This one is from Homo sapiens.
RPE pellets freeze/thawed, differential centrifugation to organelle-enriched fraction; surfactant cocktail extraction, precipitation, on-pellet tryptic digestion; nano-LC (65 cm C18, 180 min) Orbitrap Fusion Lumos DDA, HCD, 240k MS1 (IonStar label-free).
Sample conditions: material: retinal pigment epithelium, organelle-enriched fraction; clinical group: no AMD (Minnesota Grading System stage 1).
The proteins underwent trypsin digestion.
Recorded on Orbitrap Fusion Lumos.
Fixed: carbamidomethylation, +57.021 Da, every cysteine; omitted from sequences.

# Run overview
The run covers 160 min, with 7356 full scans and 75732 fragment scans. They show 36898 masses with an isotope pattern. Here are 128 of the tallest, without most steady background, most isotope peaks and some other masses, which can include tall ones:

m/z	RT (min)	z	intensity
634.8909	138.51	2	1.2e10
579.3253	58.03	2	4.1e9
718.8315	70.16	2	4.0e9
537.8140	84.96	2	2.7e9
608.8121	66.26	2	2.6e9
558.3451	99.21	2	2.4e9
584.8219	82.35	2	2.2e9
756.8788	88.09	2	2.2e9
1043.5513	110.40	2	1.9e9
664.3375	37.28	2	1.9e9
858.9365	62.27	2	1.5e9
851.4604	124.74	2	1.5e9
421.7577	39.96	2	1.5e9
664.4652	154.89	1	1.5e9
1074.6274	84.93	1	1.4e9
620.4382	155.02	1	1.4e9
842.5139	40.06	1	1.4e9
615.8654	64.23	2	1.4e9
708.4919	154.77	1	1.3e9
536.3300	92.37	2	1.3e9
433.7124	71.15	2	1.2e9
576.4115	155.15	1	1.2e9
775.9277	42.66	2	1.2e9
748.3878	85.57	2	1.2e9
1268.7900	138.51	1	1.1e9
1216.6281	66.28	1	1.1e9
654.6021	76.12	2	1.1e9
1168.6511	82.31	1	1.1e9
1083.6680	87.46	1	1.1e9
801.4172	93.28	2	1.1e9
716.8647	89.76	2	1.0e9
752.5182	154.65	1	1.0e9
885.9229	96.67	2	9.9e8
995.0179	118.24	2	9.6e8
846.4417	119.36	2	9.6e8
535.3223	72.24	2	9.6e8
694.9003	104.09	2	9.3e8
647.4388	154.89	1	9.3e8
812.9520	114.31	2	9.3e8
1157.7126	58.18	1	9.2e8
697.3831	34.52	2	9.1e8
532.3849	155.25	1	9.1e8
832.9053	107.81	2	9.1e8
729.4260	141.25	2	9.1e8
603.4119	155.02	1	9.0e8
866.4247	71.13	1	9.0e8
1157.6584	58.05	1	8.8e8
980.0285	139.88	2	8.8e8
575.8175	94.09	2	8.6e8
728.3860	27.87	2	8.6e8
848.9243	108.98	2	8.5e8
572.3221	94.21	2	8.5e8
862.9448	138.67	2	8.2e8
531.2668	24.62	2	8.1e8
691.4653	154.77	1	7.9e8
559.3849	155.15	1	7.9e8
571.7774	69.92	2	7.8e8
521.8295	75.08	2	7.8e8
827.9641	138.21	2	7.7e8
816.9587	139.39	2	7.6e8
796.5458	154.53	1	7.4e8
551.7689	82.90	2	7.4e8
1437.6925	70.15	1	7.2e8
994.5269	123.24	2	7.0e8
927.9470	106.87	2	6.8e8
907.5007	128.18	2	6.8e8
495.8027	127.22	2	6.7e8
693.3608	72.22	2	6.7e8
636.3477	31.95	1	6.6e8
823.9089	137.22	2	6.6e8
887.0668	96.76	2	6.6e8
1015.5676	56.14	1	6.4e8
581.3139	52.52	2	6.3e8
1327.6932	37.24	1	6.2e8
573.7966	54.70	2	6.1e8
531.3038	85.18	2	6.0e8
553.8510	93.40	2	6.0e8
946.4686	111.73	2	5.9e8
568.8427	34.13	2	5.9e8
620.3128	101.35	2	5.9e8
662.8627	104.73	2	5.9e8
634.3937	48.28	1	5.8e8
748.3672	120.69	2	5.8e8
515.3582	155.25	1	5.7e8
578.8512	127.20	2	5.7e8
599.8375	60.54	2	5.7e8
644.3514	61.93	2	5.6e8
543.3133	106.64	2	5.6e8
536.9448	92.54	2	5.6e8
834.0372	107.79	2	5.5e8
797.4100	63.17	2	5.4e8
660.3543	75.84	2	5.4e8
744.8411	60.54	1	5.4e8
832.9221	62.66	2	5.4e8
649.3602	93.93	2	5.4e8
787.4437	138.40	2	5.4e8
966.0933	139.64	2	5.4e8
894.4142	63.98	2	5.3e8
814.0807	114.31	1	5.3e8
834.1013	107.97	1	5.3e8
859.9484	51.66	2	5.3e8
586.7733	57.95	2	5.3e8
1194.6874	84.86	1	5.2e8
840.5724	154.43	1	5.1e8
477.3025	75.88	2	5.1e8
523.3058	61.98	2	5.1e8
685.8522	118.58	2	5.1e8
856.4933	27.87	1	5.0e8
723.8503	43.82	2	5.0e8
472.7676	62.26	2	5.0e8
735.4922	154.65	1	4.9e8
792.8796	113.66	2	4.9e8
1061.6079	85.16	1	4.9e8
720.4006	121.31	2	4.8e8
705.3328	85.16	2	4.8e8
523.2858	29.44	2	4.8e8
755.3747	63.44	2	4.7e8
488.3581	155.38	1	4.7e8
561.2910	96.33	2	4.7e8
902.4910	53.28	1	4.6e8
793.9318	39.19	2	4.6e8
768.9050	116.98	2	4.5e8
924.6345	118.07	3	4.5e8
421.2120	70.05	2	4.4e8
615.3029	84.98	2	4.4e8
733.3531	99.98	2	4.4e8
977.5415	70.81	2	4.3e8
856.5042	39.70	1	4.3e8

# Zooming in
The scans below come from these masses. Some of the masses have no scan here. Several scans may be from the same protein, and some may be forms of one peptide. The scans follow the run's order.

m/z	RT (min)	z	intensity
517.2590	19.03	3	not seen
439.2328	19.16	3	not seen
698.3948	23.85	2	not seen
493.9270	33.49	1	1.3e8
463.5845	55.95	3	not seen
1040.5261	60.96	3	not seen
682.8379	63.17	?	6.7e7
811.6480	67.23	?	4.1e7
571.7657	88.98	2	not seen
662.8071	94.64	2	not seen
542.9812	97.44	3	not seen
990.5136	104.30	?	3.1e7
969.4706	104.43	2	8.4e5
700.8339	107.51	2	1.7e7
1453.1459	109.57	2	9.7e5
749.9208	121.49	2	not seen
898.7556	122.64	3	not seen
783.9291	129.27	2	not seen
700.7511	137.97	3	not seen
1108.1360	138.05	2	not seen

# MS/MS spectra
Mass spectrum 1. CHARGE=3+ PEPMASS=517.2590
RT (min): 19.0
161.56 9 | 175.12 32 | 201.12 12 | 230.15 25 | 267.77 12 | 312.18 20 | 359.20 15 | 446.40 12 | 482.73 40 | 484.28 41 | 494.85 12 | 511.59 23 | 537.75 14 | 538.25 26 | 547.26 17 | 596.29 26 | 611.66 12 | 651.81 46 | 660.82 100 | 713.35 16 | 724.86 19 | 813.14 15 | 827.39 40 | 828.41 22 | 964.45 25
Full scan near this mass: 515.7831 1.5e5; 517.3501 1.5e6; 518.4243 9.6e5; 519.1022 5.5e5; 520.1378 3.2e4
First choice: TKEVQHNCQLHR (confidence 99%)
From: PTB domain-containing engulfment adapter protein 1 (GULP1, Q9UBP9)
Peaks accounted for:
- 175.12: y1
- 312.18: y2
- 713.35: y5
- 827.39: y6
- 964.45: y7
- 482.73: y7 2+
- 596.29: y9 2+
- 660.82: y10 2+
- 724.86: y11 2+
- 230.15: b2
- 538.25: y8-NH3 2+
- 651.81: y10-H2O 2+
- 511.59: precursor-NH3 3+

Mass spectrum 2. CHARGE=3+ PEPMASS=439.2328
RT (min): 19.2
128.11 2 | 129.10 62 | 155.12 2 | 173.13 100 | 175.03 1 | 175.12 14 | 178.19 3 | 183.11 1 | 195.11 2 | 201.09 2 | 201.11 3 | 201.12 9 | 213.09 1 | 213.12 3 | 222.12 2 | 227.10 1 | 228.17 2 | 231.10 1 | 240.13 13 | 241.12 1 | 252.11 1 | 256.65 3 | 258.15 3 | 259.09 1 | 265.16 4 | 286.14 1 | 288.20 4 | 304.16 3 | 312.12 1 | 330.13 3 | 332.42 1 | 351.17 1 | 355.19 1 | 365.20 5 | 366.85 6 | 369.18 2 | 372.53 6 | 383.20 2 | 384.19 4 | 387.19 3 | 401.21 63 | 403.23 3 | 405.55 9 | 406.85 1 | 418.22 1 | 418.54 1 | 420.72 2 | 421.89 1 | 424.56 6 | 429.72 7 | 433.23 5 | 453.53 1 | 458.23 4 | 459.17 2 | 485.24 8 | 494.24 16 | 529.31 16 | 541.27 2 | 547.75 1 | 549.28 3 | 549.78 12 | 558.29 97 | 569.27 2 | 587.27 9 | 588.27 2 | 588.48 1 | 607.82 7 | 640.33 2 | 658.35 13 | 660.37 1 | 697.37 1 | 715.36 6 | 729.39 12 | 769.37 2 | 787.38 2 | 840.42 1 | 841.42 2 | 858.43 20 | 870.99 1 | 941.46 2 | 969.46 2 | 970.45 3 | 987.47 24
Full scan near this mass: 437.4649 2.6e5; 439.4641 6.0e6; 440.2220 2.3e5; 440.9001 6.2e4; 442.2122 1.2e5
First choice: TVKEEAEKPER (confidence 99%)
From: Glucosidase 2 subunit beta (PRKCSH, P14314)
Peaks accounted for:
- 175.12: y1
- 304.16: y2
- 401.21: y3
- 529.31: y4
- 265.16: y4 2+
- 729.39: y6
- 365.20: y6 2+
- 858.43: y7
- 429.72: y7 2+
- 987.47: y8
- 494.24: y8 2+
- 558.29: y9 2+
- 372.53: y9 3+
- 607.82: y10 2+
- 405.55: y10 3+
- 201.12: b2
- 787.38: b7
- 383.20: y3-H2O
- 384.19: y3-NH3
- 256.65: y4-NH3 2+
- 840.42: y7-H2O
- 420.72: y7-H2O 2+
- 969.46: y8-H2O
- 970.45: y8-NH3
- 485.24: y8-H2O 2+
- 549.28: y9-H2O 2+
- 549.78: y9-NH3 2+
- 183.11: b2-H2O
- 640.33: b6-H2O
- 769.37: b7-H2O
- 173.13: a2
- 433.23: precursor-H2O 3+
- 658.35: precursor 2+
- 201.09: int(EA)
- 227.10: int(PE)
- 228.17: int(VK)
- 231.10: int(EE-CO)
- 240.13: int(KE-H2O)
- 258.15: int(KE)
- 259.09: int(EE)
- 312.12: int(EEA-H2O)
- 330.13: int(EEA)
- 355.19: int(EKP)
- 369.18: int(KEE-H2O)
- 387.19: int(KEE)
- 459.17: int(EEAE)

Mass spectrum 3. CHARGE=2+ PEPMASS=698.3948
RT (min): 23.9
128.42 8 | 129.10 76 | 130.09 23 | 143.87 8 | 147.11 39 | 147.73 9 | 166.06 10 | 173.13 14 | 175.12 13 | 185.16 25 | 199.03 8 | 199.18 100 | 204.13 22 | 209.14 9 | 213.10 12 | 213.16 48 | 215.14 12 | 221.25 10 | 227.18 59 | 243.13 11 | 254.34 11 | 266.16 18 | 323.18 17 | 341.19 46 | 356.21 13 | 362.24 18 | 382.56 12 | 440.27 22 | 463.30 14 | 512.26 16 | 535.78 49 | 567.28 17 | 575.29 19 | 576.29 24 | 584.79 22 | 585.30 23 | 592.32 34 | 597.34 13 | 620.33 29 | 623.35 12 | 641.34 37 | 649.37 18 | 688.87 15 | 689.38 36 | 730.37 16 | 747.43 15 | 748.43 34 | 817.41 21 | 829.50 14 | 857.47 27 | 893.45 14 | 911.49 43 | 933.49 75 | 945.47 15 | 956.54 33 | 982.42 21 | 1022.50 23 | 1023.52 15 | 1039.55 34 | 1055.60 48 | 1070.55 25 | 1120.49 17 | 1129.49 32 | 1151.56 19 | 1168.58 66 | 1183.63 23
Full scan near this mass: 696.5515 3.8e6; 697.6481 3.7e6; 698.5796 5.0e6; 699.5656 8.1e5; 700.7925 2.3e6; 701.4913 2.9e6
First choice: VILHGEHAVVHGK (confidence 99%)
From: Mevalonate kinase (MVK, Q03426)
Peaks accounted for:
- 147.11: y1
- 204.13: y2
- 341.19: y3
- 440.27: y4
- 747.43: y7
- 933.49: y9
- 1070.55: y10
- 535.78: y10 2+
- 1183.63: y11
- 592.32: y11 2+
- 213.16: b2
- 463.30: b4
- 649.37: b6
- 857.47: b8
- 956.54: b9
- 1055.60: b10
- 129.10: y1-H2O
- 130.09: y1-NH3
- 323.18: y3-H2O
- 185.16: a2
- 689.38: precursor-H2O 2+

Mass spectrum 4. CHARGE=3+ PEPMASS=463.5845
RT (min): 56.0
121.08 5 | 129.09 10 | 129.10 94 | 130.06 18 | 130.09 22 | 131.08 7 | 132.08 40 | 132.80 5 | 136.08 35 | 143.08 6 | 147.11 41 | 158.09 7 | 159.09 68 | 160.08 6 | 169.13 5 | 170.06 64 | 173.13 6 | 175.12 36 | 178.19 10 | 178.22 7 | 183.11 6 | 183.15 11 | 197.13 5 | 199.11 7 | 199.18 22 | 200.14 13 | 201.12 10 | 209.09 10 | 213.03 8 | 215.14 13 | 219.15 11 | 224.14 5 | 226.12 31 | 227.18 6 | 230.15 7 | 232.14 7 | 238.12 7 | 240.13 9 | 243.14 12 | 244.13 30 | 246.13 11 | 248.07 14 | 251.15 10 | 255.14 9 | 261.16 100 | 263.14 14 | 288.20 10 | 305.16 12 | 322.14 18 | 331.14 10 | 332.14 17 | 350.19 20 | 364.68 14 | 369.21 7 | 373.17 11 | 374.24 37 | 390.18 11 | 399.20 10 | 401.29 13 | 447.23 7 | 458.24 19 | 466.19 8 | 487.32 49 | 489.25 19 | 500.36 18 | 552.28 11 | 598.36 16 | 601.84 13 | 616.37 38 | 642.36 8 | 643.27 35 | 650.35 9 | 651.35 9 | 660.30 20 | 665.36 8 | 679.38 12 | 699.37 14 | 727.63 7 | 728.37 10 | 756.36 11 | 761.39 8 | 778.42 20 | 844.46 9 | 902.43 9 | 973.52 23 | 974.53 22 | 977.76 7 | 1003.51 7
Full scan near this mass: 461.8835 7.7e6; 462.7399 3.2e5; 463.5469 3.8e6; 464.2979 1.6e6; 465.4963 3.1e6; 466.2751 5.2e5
First choice: WTKEDLELINK (confidence 99%)
From: Mevalonate kinase (MVK, Q03426)
Peaks accounted for:
- 147.11: y1
- 261.16: y2
- 131.08: y2 2+
- 374.24: y3
- 487.32: y4
- 616.37: y5
- 844.46: y7
- 973.52: y8
- 601.84: y10 2+
- 660.30: b5
- 902.43: b7
- 129.10: y1-H2O
- 130.09: y1-NH3
- 244.13: y2-NH3
- 598.36: y5-H2O
- 399.20: b3-NH3
- 643.27: b5-NH3
- 322.14: b5-NH3 2+
- 756.36: b6-NH3
- 373.17: int(KED)
- 159.09: Imm-W

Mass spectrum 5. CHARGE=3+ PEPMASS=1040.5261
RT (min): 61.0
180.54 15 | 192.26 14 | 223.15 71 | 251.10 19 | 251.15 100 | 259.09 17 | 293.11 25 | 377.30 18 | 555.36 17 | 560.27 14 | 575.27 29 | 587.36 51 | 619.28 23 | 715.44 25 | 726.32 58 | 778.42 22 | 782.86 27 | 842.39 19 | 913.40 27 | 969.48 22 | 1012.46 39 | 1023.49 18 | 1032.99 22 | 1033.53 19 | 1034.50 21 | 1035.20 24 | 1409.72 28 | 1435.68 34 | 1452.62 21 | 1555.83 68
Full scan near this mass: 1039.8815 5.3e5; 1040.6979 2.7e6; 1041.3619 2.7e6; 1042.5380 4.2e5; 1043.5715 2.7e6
First choice: HLCTNTWVHSTNIPIDKEEEKPVMLK (confidence 90%)
From: Inositol 1,4,5-trisphosphate-gated calcium channel ITPR1 (ITPR1, Q14643)
Peaks accounted for:
- 587.36: y5
- 715.44: y6
- 1555.83: y13
- 778.42: y13 2+
- 251.15: b2
- 913.40: b7
- 1012.46: b8
- 575.27: b9 2+
- 726.32: b12 2+
- 782.86: b13 2+
- 223.15: a2
- 1034.50: precursor-H2O 3+
- 259.09: int(EE)

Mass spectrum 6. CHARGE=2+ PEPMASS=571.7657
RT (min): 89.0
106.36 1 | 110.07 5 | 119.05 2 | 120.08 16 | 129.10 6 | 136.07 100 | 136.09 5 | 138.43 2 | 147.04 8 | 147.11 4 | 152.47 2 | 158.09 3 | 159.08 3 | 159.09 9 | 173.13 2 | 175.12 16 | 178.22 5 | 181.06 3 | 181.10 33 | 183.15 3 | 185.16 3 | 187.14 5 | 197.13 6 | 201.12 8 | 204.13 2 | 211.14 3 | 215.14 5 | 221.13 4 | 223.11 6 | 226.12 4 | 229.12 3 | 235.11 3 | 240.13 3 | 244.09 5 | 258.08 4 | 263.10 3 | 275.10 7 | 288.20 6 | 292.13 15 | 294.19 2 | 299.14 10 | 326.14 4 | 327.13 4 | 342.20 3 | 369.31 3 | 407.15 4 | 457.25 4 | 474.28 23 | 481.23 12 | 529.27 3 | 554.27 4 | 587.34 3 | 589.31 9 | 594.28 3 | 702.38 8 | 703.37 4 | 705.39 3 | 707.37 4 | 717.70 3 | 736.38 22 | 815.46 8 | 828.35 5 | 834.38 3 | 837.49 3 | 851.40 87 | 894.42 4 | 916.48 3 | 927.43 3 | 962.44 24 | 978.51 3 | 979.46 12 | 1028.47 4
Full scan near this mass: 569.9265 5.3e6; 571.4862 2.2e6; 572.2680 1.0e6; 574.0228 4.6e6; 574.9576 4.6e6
First choice: YQDFDWLR (confidence 99%)
From: Sorting nexin-30 (SNX30, Q5VWJ9)
Peaks accounted for:
- 175.12: y1
- 288.20: y2
- 474.28: y3
- 589.31: y4
- 736.38: y5
- 851.40: y6
- 979.46: y7
- 292.13: b2
- 407.15: b3
- 158.09: y1-NH3
- 457.25: y3-NH3
- 834.38: y6-NH3
- 962.44: y7-NH3
- 481.23: y7-H2O 2+
- 275.10: b2-NH3
- 235.11: int(DF-CO)
- 244.09: int(QD)
- 263.10: int(DF)
- 120.08: Imm-F
- 136.07: Imm-Y
- 159.09: Imm-W

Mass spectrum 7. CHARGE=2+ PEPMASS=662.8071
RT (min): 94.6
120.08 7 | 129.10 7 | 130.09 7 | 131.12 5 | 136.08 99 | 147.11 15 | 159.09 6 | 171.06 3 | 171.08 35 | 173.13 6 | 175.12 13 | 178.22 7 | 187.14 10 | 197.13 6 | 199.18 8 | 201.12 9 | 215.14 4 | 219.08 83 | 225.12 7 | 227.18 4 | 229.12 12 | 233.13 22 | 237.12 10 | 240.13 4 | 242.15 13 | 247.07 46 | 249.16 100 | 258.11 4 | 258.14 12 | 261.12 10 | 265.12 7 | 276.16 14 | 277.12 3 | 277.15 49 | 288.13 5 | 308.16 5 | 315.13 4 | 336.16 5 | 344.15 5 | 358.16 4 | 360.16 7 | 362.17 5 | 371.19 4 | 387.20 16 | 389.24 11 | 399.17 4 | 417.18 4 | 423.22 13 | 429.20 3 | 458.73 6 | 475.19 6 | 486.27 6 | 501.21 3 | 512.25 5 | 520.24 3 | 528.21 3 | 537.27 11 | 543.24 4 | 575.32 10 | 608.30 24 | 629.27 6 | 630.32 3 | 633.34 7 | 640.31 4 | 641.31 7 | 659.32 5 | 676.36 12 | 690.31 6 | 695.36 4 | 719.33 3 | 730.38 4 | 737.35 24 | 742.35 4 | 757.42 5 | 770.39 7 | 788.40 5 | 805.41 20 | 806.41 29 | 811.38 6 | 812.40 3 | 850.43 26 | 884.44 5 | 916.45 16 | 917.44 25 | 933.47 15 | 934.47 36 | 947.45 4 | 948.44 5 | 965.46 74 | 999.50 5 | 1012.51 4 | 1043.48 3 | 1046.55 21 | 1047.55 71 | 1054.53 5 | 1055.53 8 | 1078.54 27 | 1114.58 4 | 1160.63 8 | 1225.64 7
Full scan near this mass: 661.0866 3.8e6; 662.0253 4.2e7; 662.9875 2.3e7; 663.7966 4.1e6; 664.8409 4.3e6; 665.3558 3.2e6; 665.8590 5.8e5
First choice: DMIDLEANFEK (confidence 99%)
From: V-type proton ATPase 116 kDa subunit a 1 (ATP6V0A1, Q93050)
Peaks accounted for:
- 147.11: y1
- 276.16: y2
- 423.22: y3
- 537.27: y4
- 608.30: y5
- 737.35: y6
- 850.43: y7
- 965.46: y8
- 1078.54: y9
- 247.07: b2
- 360.16: b3
- 475.19: b4
- 129.10: y1-H2O
- 130.09: y1-NH3
- 258.14: y2-H2O
- 520.24: y4-NH3
- 719.33: y6-H2O
- 947.45: y8-H2O
- 219.08: a2
- 358.16: int(DLE)
- 429.20: int(DLEA)
- 120.08: Imm-F
Looks chimeric with: YLLQETWLEK [z=2] - b2 277.15, y3 389.24, y4 575.32, y5 676.36, y6 805.41, y7 933.47, b7 934.47, y8 1046.55, b8 1047.55

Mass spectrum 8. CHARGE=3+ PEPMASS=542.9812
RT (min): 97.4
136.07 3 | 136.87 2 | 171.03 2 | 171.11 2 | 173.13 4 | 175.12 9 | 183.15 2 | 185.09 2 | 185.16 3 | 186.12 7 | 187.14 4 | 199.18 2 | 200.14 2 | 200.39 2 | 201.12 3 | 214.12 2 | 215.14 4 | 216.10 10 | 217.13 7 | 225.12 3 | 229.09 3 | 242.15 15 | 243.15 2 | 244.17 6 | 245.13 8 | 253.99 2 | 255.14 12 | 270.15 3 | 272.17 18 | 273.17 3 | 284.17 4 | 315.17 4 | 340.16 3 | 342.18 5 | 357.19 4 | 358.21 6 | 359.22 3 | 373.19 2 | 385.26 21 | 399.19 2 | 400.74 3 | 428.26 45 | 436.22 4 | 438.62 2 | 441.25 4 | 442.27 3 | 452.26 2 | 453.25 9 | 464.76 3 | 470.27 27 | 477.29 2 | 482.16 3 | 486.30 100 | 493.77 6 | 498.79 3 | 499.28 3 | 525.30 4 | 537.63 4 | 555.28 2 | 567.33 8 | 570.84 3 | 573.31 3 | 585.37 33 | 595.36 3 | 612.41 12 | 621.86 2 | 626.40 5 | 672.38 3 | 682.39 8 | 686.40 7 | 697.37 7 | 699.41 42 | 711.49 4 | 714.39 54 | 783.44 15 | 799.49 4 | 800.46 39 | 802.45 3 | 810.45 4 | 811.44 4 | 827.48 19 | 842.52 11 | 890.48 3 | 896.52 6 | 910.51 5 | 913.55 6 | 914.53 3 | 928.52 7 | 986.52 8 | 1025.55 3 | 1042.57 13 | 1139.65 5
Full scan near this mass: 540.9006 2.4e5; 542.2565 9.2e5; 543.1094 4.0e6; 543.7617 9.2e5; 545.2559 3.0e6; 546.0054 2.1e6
First choice: KNNLPFLTNVTLPR (confidence 99%)
From: Acyl-CoA:lysophosphatidylglycerol acyltransferase 1 (LPGAT1, Q92604)
Peaks accounted for:
- 175.12: y1
- 272.17: y2
- 385.26: y3
- 486.30: y4
- 585.37: y5
- 699.41: y6
- 800.46: y7
- 400.74: y7 2+
- 913.55: y8
- 243.15: b2
- 357.19: b3
- 470.27: b4
- 567.33: b5
- 284.17: b5 2+
- 714.39: b6
- 827.48: b7
- 928.52: b8
- 464.76: b8 2+
- 1042.57: b9
- 255.14: y2-NH3
- 682.39: y6-NH3
- 783.44: y7-NH3
- 896.52: y8-NH3
- 1139.65: y10-H2O
- 340.16: b3-NH3
- 452.26: b4-H2O
- 453.25: b4-NH3
- 697.37: b6-NH3
- 810.45: b7-NH3
- 910.51: b8-H2O
- 1025.55: b9-NH3
- 442.27: a4
- 686.40: a6
- 173.13: int(VT-CO)
- 186.12: int(NV-CO)
- 187.14: int(LT-CO)
- 201.12: int(VT)
- 214.12: int(NV)
- 215.14: int(LT)
- 216.10: int(TN)
- 217.13: int(PF-CO)
- 229.09: int(NN)
- 245.13: int(PF)
- 315.17: int(TNV)
- 342.18: int(NNL)
- 573.31: int(PFLTN)
- 672.38: int(PFLTNV)

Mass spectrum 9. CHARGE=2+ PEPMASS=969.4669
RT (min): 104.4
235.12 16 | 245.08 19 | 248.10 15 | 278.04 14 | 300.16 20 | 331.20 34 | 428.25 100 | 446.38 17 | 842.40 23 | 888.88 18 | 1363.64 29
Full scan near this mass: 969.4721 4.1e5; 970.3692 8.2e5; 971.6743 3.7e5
First choice: EDLLSHFYETGAFPPSK (confidence 90%)
From: Acyl-CoA:lysophosphatidylglycerol acyltransferase 1 (LPGAT1, Q92604)
Peaks accounted for:
- 331.20: y3
- 428.25: y4
- 245.08: b2
- 842.40: b7

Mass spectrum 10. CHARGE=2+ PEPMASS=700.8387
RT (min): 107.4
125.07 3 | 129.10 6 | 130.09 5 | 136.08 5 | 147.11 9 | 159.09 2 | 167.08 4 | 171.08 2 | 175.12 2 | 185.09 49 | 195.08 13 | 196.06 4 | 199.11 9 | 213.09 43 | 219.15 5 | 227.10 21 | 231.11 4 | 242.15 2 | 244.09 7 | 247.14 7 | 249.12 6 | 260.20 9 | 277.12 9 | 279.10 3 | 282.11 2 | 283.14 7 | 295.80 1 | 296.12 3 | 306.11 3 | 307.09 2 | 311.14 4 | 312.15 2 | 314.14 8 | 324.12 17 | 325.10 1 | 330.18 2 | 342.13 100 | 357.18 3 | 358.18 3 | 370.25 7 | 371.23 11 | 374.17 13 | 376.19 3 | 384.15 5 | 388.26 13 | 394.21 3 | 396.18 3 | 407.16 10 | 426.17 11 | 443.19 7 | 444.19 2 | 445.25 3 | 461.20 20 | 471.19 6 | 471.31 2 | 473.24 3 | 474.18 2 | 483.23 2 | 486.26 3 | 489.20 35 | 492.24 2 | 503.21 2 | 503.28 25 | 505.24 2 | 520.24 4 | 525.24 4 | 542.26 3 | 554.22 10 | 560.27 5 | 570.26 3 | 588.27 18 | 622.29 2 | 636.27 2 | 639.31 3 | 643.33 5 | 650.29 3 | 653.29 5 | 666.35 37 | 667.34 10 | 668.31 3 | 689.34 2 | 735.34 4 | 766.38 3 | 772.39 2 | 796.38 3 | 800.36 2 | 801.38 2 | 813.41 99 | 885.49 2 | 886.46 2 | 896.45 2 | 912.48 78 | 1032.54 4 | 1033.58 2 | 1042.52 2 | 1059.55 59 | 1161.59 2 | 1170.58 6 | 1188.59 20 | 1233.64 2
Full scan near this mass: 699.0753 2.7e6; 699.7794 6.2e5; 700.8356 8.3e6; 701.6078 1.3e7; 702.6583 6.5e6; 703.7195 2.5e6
First choice: DPEFVFYDQLK (confidence 99%)
From: BOS complex subunit NCLN (NCLN, Q969V3)
Peaks accounted for:
- 147.11: y1
- 260.20: y2
- 388.26: y3
- 503.28: y4
- 666.35: y5
- 813.41: y6
- 912.48: y7
- 1059.55: y8
- 1188.59: y9
- 643.33: y10 2+
- 213.09: b2
- 342.13: b3
- 489.20: b4
- 588.27: b5
- 735.34: b6
- 129.10: y1-H2O
- 130.09: y1-NH3
- 370.25: y3-H2O
- 371.23: y3-NH3
- 486.26: y4-NH3
- 796.38: y6-NH3
- 1042.52: y8-NH3
- 1170.58: y9-H2O
- 195.08: b2-H2O
- 324.12: b3-H2O
- 471.19: b4-H2O
- 570.26: b5-H2O
- 185.09: a2
- 314.14: a3
- 461.20: a4
- 560.27: a5
- 199.11: int(PE-CO)
- 219.15: int(FV-CO)
- 227.10: int(PE)
- 242.15: int(QL)
- 244.09: int(DQ)
- 247.14: int(FV)
- 249.12: int(EF-CO)
- 277.12: int(EF)
- 279.10: int(YD)
- 283.14: int(FY-CO)
- 311.14: int(FY)
- 357.18: int(DQL)
- 358.18: int(EFV-H2O)
- 374.17: int(PEF)
- 376.19: int(EFV)
- 394.21: int(FVF)
- 407.16: int(YDQ)
- 426.17: int(FYD)
- 473.24: int(PEFV)
- 520.24: int(YDQL)
- 554.22: int(FYDQ)
- 136.08: Imm-Y

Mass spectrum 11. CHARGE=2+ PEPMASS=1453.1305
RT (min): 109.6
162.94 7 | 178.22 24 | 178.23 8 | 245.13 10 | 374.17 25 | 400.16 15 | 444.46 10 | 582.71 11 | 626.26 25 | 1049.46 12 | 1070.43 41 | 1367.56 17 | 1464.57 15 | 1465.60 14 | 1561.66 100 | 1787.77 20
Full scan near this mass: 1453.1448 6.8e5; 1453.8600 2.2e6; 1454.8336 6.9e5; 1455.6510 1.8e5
First choice: LMELMTPAACPEPPPEAPTEDDHDEL (confidence 60%)
From: Glucosidase 2 subunit beta (PRKCSH, P14314), if the peptide is right
Peaks accounted for:
- 1070.43: y9
- 1367.56: y12
- 1561.66: y14
- 1787.77: y16
- 245.13: b2
- 374.17: b3
- 400.16: int(PAAC)
- 626.26: int(PAACPE)

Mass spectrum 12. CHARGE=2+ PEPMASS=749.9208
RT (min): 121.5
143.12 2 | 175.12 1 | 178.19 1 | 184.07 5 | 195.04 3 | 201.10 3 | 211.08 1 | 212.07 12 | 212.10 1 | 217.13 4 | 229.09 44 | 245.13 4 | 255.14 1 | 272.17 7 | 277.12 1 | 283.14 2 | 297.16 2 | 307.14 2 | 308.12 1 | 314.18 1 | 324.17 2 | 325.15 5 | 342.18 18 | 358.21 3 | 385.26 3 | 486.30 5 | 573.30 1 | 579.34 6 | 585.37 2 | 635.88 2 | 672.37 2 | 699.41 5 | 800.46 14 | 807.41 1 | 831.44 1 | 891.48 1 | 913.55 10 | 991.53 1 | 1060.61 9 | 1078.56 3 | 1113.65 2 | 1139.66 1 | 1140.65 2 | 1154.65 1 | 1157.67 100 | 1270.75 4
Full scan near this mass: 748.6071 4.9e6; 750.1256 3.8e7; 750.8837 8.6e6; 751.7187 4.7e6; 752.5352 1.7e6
Against scan 8, the neutral mass is about 128.09 Da lighter. The peaks in common include scan 8's y1, y2, y3, y4, y5, y6, y7 and y8. Shifted by that mass: scan 8's b3 to 229.09 (b2 here), b4 to 342.18 (b3 here).
First choice: NNLPFLTNVTLPR (confidence 99%)
From: Acyl-CoA:lysophosphatidylglycerol acyltransferase 1 (LPGAT1, Q92604)
Peaks accounted for:
- 175.12: y1
- 272.17: y2
- 385.26: y3
- 486.30: y4
- 585.37: y5
- 699.41: y6
- 800.46: y7
- 913.55: y8
- 1060.61: y9
- 1157.67: y10
- 579.34: y10 2+
- 1270.75: y11
- 635.88: y11 2+
- 229.09: b2
- 342.18: b3
- 255.14: y2-NH3
- 1139.66: y10-H2O
- 1140.65: y10-NH3
- 211.08: b2-H2O
- 212.07: b2-NH3
- 324.17: b3-H2O
- 325.15: b3-NH3
- 201.10: a2
- 314.18: a3
- 217.13: int(PF-CO)
- 245.13: int(PF)
- 358.21: int(LPF)
- 573.30: int(PFLTN)
- 672.37: int(PFLTNV)

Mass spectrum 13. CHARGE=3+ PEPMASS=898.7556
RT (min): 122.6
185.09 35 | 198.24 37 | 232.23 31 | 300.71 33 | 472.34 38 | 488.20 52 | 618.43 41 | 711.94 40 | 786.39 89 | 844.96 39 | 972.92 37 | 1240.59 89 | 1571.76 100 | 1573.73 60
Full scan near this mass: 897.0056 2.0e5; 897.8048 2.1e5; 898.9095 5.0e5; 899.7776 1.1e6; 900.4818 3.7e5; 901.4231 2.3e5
First choice: SPSTDIFDM[+15.9949]IPFSPISHQSSMPTR (confidence 60%)
From: PTB domain-containing engulfment adapter protein 1 (GULP1, Q9UBP9), if the peptide is right
Peaks accounted for:
- 1571.76: y14
- 786.39: y14 2+
- 185.09: b2
- 488.20: b5

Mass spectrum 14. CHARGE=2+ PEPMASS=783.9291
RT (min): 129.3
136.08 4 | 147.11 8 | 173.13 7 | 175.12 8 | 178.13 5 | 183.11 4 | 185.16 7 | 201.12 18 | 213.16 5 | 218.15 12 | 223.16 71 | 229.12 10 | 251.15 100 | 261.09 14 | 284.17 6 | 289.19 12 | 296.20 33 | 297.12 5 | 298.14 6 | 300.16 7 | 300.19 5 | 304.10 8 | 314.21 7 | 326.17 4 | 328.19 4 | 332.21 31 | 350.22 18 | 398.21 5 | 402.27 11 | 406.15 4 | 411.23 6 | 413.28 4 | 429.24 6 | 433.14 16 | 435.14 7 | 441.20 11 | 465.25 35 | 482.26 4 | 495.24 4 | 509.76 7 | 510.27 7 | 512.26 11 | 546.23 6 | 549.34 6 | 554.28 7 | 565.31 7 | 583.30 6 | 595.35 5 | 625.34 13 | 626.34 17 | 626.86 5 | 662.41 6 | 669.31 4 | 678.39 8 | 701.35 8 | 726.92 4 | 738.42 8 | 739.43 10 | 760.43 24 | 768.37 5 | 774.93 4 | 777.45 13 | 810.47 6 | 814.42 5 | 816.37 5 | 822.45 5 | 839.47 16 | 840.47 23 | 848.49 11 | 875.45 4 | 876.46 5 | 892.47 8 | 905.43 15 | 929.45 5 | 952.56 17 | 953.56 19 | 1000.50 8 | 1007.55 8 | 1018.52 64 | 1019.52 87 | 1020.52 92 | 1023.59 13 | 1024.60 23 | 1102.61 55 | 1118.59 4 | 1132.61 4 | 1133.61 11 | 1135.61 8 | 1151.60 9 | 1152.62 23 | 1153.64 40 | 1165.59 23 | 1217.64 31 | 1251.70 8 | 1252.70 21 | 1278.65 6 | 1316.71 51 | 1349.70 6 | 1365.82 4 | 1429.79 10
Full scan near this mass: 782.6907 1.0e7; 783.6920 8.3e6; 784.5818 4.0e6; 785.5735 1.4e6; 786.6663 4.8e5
First choice: HLVDPIDDLFLAAK (confidence 99%)
From: D-glutamate cyclase, mitochondrial (DGLUCY, Q7Z3D6)
Peaks accounted for:
- 147.11: y1
- 218.15: y2
- 289.19: y3
- 402.27: y4
- 549.34: y5
- 662.41: y6
- 777.45: y7
- 892.47: y8
- 1102.61: y10
- 1217.64: y11
- 1316.71: y12
- 1429.79: y13
- 251.15: b2
- 350.22: b3
- 465.25: b4
- 905.43: b8
- 1018.52: b9
- 509.76: b9 2+
- 1165.59: b10
- 583.30: b10 2+
- 1349.70: b12
- 201.12: y2-NH3
- 875.45: y8-NH3
- 332.21: b3-H2O
- 1000.50: b9-H2O
- 223.16: a2
- 774.93: precursor-H2O 2+
- 185.16: int(LV-CO)
- 213.16: int(LV)
- 229.12: int(ID)
- 326.17: int(DPI)
- 328.19: int(LVD)
- 441.20: int(DPID)
- 554.28: int(PIDDL)
- 510.27: b9 2+ M+1
Looks chimeric with: ISIVEALTLLNNHK [z=2] - y2 284.17, b3 314.21, y3 398.21, y4 512.26, y5 625.34, y6 738.42, y7 839.47, y8 952.56, y9 1023.59, y11 1251.70

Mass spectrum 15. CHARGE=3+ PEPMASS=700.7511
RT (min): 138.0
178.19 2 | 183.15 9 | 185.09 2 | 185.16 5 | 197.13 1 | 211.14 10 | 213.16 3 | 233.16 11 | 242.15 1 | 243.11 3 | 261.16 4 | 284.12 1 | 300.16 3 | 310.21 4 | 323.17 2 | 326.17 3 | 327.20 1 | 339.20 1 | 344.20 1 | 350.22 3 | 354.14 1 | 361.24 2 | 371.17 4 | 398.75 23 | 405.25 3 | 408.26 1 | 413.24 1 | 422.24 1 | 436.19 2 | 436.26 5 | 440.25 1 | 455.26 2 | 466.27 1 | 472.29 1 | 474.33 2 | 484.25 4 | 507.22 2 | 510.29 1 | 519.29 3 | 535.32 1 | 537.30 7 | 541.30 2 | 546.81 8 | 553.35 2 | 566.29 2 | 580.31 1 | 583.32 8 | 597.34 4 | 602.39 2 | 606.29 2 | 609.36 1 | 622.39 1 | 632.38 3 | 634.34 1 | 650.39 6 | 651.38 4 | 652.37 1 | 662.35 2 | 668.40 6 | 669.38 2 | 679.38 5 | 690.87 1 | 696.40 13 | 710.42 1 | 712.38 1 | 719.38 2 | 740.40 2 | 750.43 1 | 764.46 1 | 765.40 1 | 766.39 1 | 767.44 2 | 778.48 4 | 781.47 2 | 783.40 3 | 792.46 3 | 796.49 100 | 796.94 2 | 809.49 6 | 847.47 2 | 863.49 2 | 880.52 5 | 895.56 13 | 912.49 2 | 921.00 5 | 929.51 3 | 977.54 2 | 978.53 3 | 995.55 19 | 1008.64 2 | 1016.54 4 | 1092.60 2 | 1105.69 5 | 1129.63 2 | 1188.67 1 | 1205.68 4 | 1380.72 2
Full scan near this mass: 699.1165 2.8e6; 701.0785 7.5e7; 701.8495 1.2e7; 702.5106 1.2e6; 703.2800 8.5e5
First choice: LVNQQLLADPLVPPQLTIK (confidence 99%)
From: NADH-ubiquinone oxidoreductase 75 kDa subunit, mitochondrial (NDUFS1, P28331)
Peaks accounted for:
- 361.24: y3
- 474.33: y4
- 602.39: y5
- 350.22: y6 2+
- 796.49: y7
- 398.75: y7 2+
- 895.56: y8
- 1008.64: y9
- 1105.69: y10
- 553.35: y10 2+
- 213.16: b2
- 327.20: b3
- 455.26: b4
- 583.32: b5
- 696.40: b6
- 809.49: b7
- 880.52: b8
- 995.55: b9
- 1092.60: b10
- 1205.68: b11
- 778.48: y7-H2O
- 566.29: b5-NH3
- 679.38: b6-NH3
- 792.46: b7-NH3
- 863.49: b8-NH3
- 977.54: b9-H2O
- 978.53: b9-NH3
- 1188.67: b11-NH3
- 185.16: a2
- 183.15: int(PL-CO)
- 197.13: int(VP)
- 211.14: int(PL)
- 242.15: int(QL)
- 243.11: int(NQ)
- 284.12: int(ADP)
- 300.16: int(LAD)
- 310.21: int(PLV)
- 323.17: int(PPQ)
- 326.17: int(DPL)
- 339.20: int(PQL)
- 371.17: int(NQQ)
- 413.24: int(LLAD)
- 422.24: int(VPPQ)
- 436.26: int(PPQL)
- 440.25: int(PQLT)
- 484.25: int(NQQL)
- 537.30: int(PPQLT)
- 632.38: int(PLVPPQ)
- 650.39: int(PPQLTI)
Looks chimeric with: FIFTLVGGHISPLLVACEK [z=3] - b2 261.16, y3 436.19, y4 507.22, y5 606.29, y6 719.38, y8 929.51, y9 1016.54, y10 1129.63, y13 1380.72

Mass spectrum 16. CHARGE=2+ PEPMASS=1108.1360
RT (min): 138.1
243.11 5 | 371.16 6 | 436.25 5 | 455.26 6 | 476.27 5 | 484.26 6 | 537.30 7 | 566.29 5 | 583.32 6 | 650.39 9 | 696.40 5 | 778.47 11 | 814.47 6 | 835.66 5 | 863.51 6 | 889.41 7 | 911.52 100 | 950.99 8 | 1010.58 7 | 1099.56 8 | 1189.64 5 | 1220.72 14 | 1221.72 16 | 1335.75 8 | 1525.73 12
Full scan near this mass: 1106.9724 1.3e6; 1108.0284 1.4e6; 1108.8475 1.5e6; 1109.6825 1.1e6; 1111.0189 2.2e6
Relative to scan 15, the neutral mass is about 115.03 Da heavier. Shared peaks include scan 15's b4, b5 and b6. Shifted by that mass: that scan's y3 to 476.27 (y4 here), y7 to 911.52 (y8 here), y8 to 1010.58 (y9 here), y10 to 1220.72 (y11 here).
First choice: LVNQQLLADPLVPPQLTIKD (confidence 90%)
From: NADH-ubiquinone oxidoreductase 75 kDa subunit, mitochondrial (NDUFS1, P28331)
Peaks accounted for:
- 476.27: y4
- 814.47: y7
- 911.52: y8
- 1010.58: y9
- 1220.72: y11
- 1335.75: y12
- 455.26: b4
- 583.32: b5
- 696.40: b6
- 566.29: b5-NH3
- 863.51: b8-NH3
- 243.11: int(NQ)
- 371.16: int(NQQ)
- 436.25: int(PPQL)
- 537.30: int(PPQLT)
- 650.39: int(PPQLTI)
- 1221.72: y11 M+1

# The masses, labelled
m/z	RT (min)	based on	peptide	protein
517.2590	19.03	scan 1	TKEVQHNCQLHR	GULP1
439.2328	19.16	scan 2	TVKEEAEKPER	PRKCSH
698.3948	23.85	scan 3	VILHGEHAVVHGK	MVK
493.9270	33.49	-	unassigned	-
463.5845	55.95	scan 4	WTKEDLELINK	MVK
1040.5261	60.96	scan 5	HLCTNTWVHSTNIPIDKEEEKPVMLK	ITPR1
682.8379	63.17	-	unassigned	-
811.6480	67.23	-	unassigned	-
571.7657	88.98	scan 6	YQDFDWLR	SNX30
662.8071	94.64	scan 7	DMIDLEANFEK	ATP6V0A1
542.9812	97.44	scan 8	KNNLPFLTNVTLPR	LPGAT1
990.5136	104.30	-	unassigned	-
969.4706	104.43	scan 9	EDLLSHFYETGAFPPSK	LPGAT1
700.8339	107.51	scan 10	DPEFVFYDQLK	NCLN
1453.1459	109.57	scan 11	LMELMTPAACPEPPPEAPTEDDHDEL (uncertain)	PRKCSH, if the peptide is right
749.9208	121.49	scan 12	NNLPFLTNVTLPR	LPGAT1
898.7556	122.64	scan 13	SPSTDIFDM[+15.9949]IPFSPISHQSSMPTR (uncertain)	GULP1, if the peptide is right
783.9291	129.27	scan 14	HLVDPIDDLFLAAK	DGLUCY
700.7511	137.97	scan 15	LVNQQLLADPLVPPQLTIK	NDUFS1
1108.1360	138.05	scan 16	LVNQQLLADPLVPPQLTIKD	NDUFS1

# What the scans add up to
- Scans 3 and 4: 2 peptides of Mevalonate kinase (MVK, Q03426). These scans cover residues 14-26 and 177-187 of its 396 residues.
- Scans 8, 9 and 12: 3 peptides of Acyl-CoA:lysophosphatidylglycerol acyltransferase 1 (LPGAT1, Q92604). These scans cover residues 201-214 and 311-327 of its 370 residues.
- Scans 15 and 16: 2 peptides of NADH-ubiquinone oxidoreductase 75 kDa subunit, mitochondrial (NDUFS1, P28331). These scans cover residues 674-693 of its 727 residues.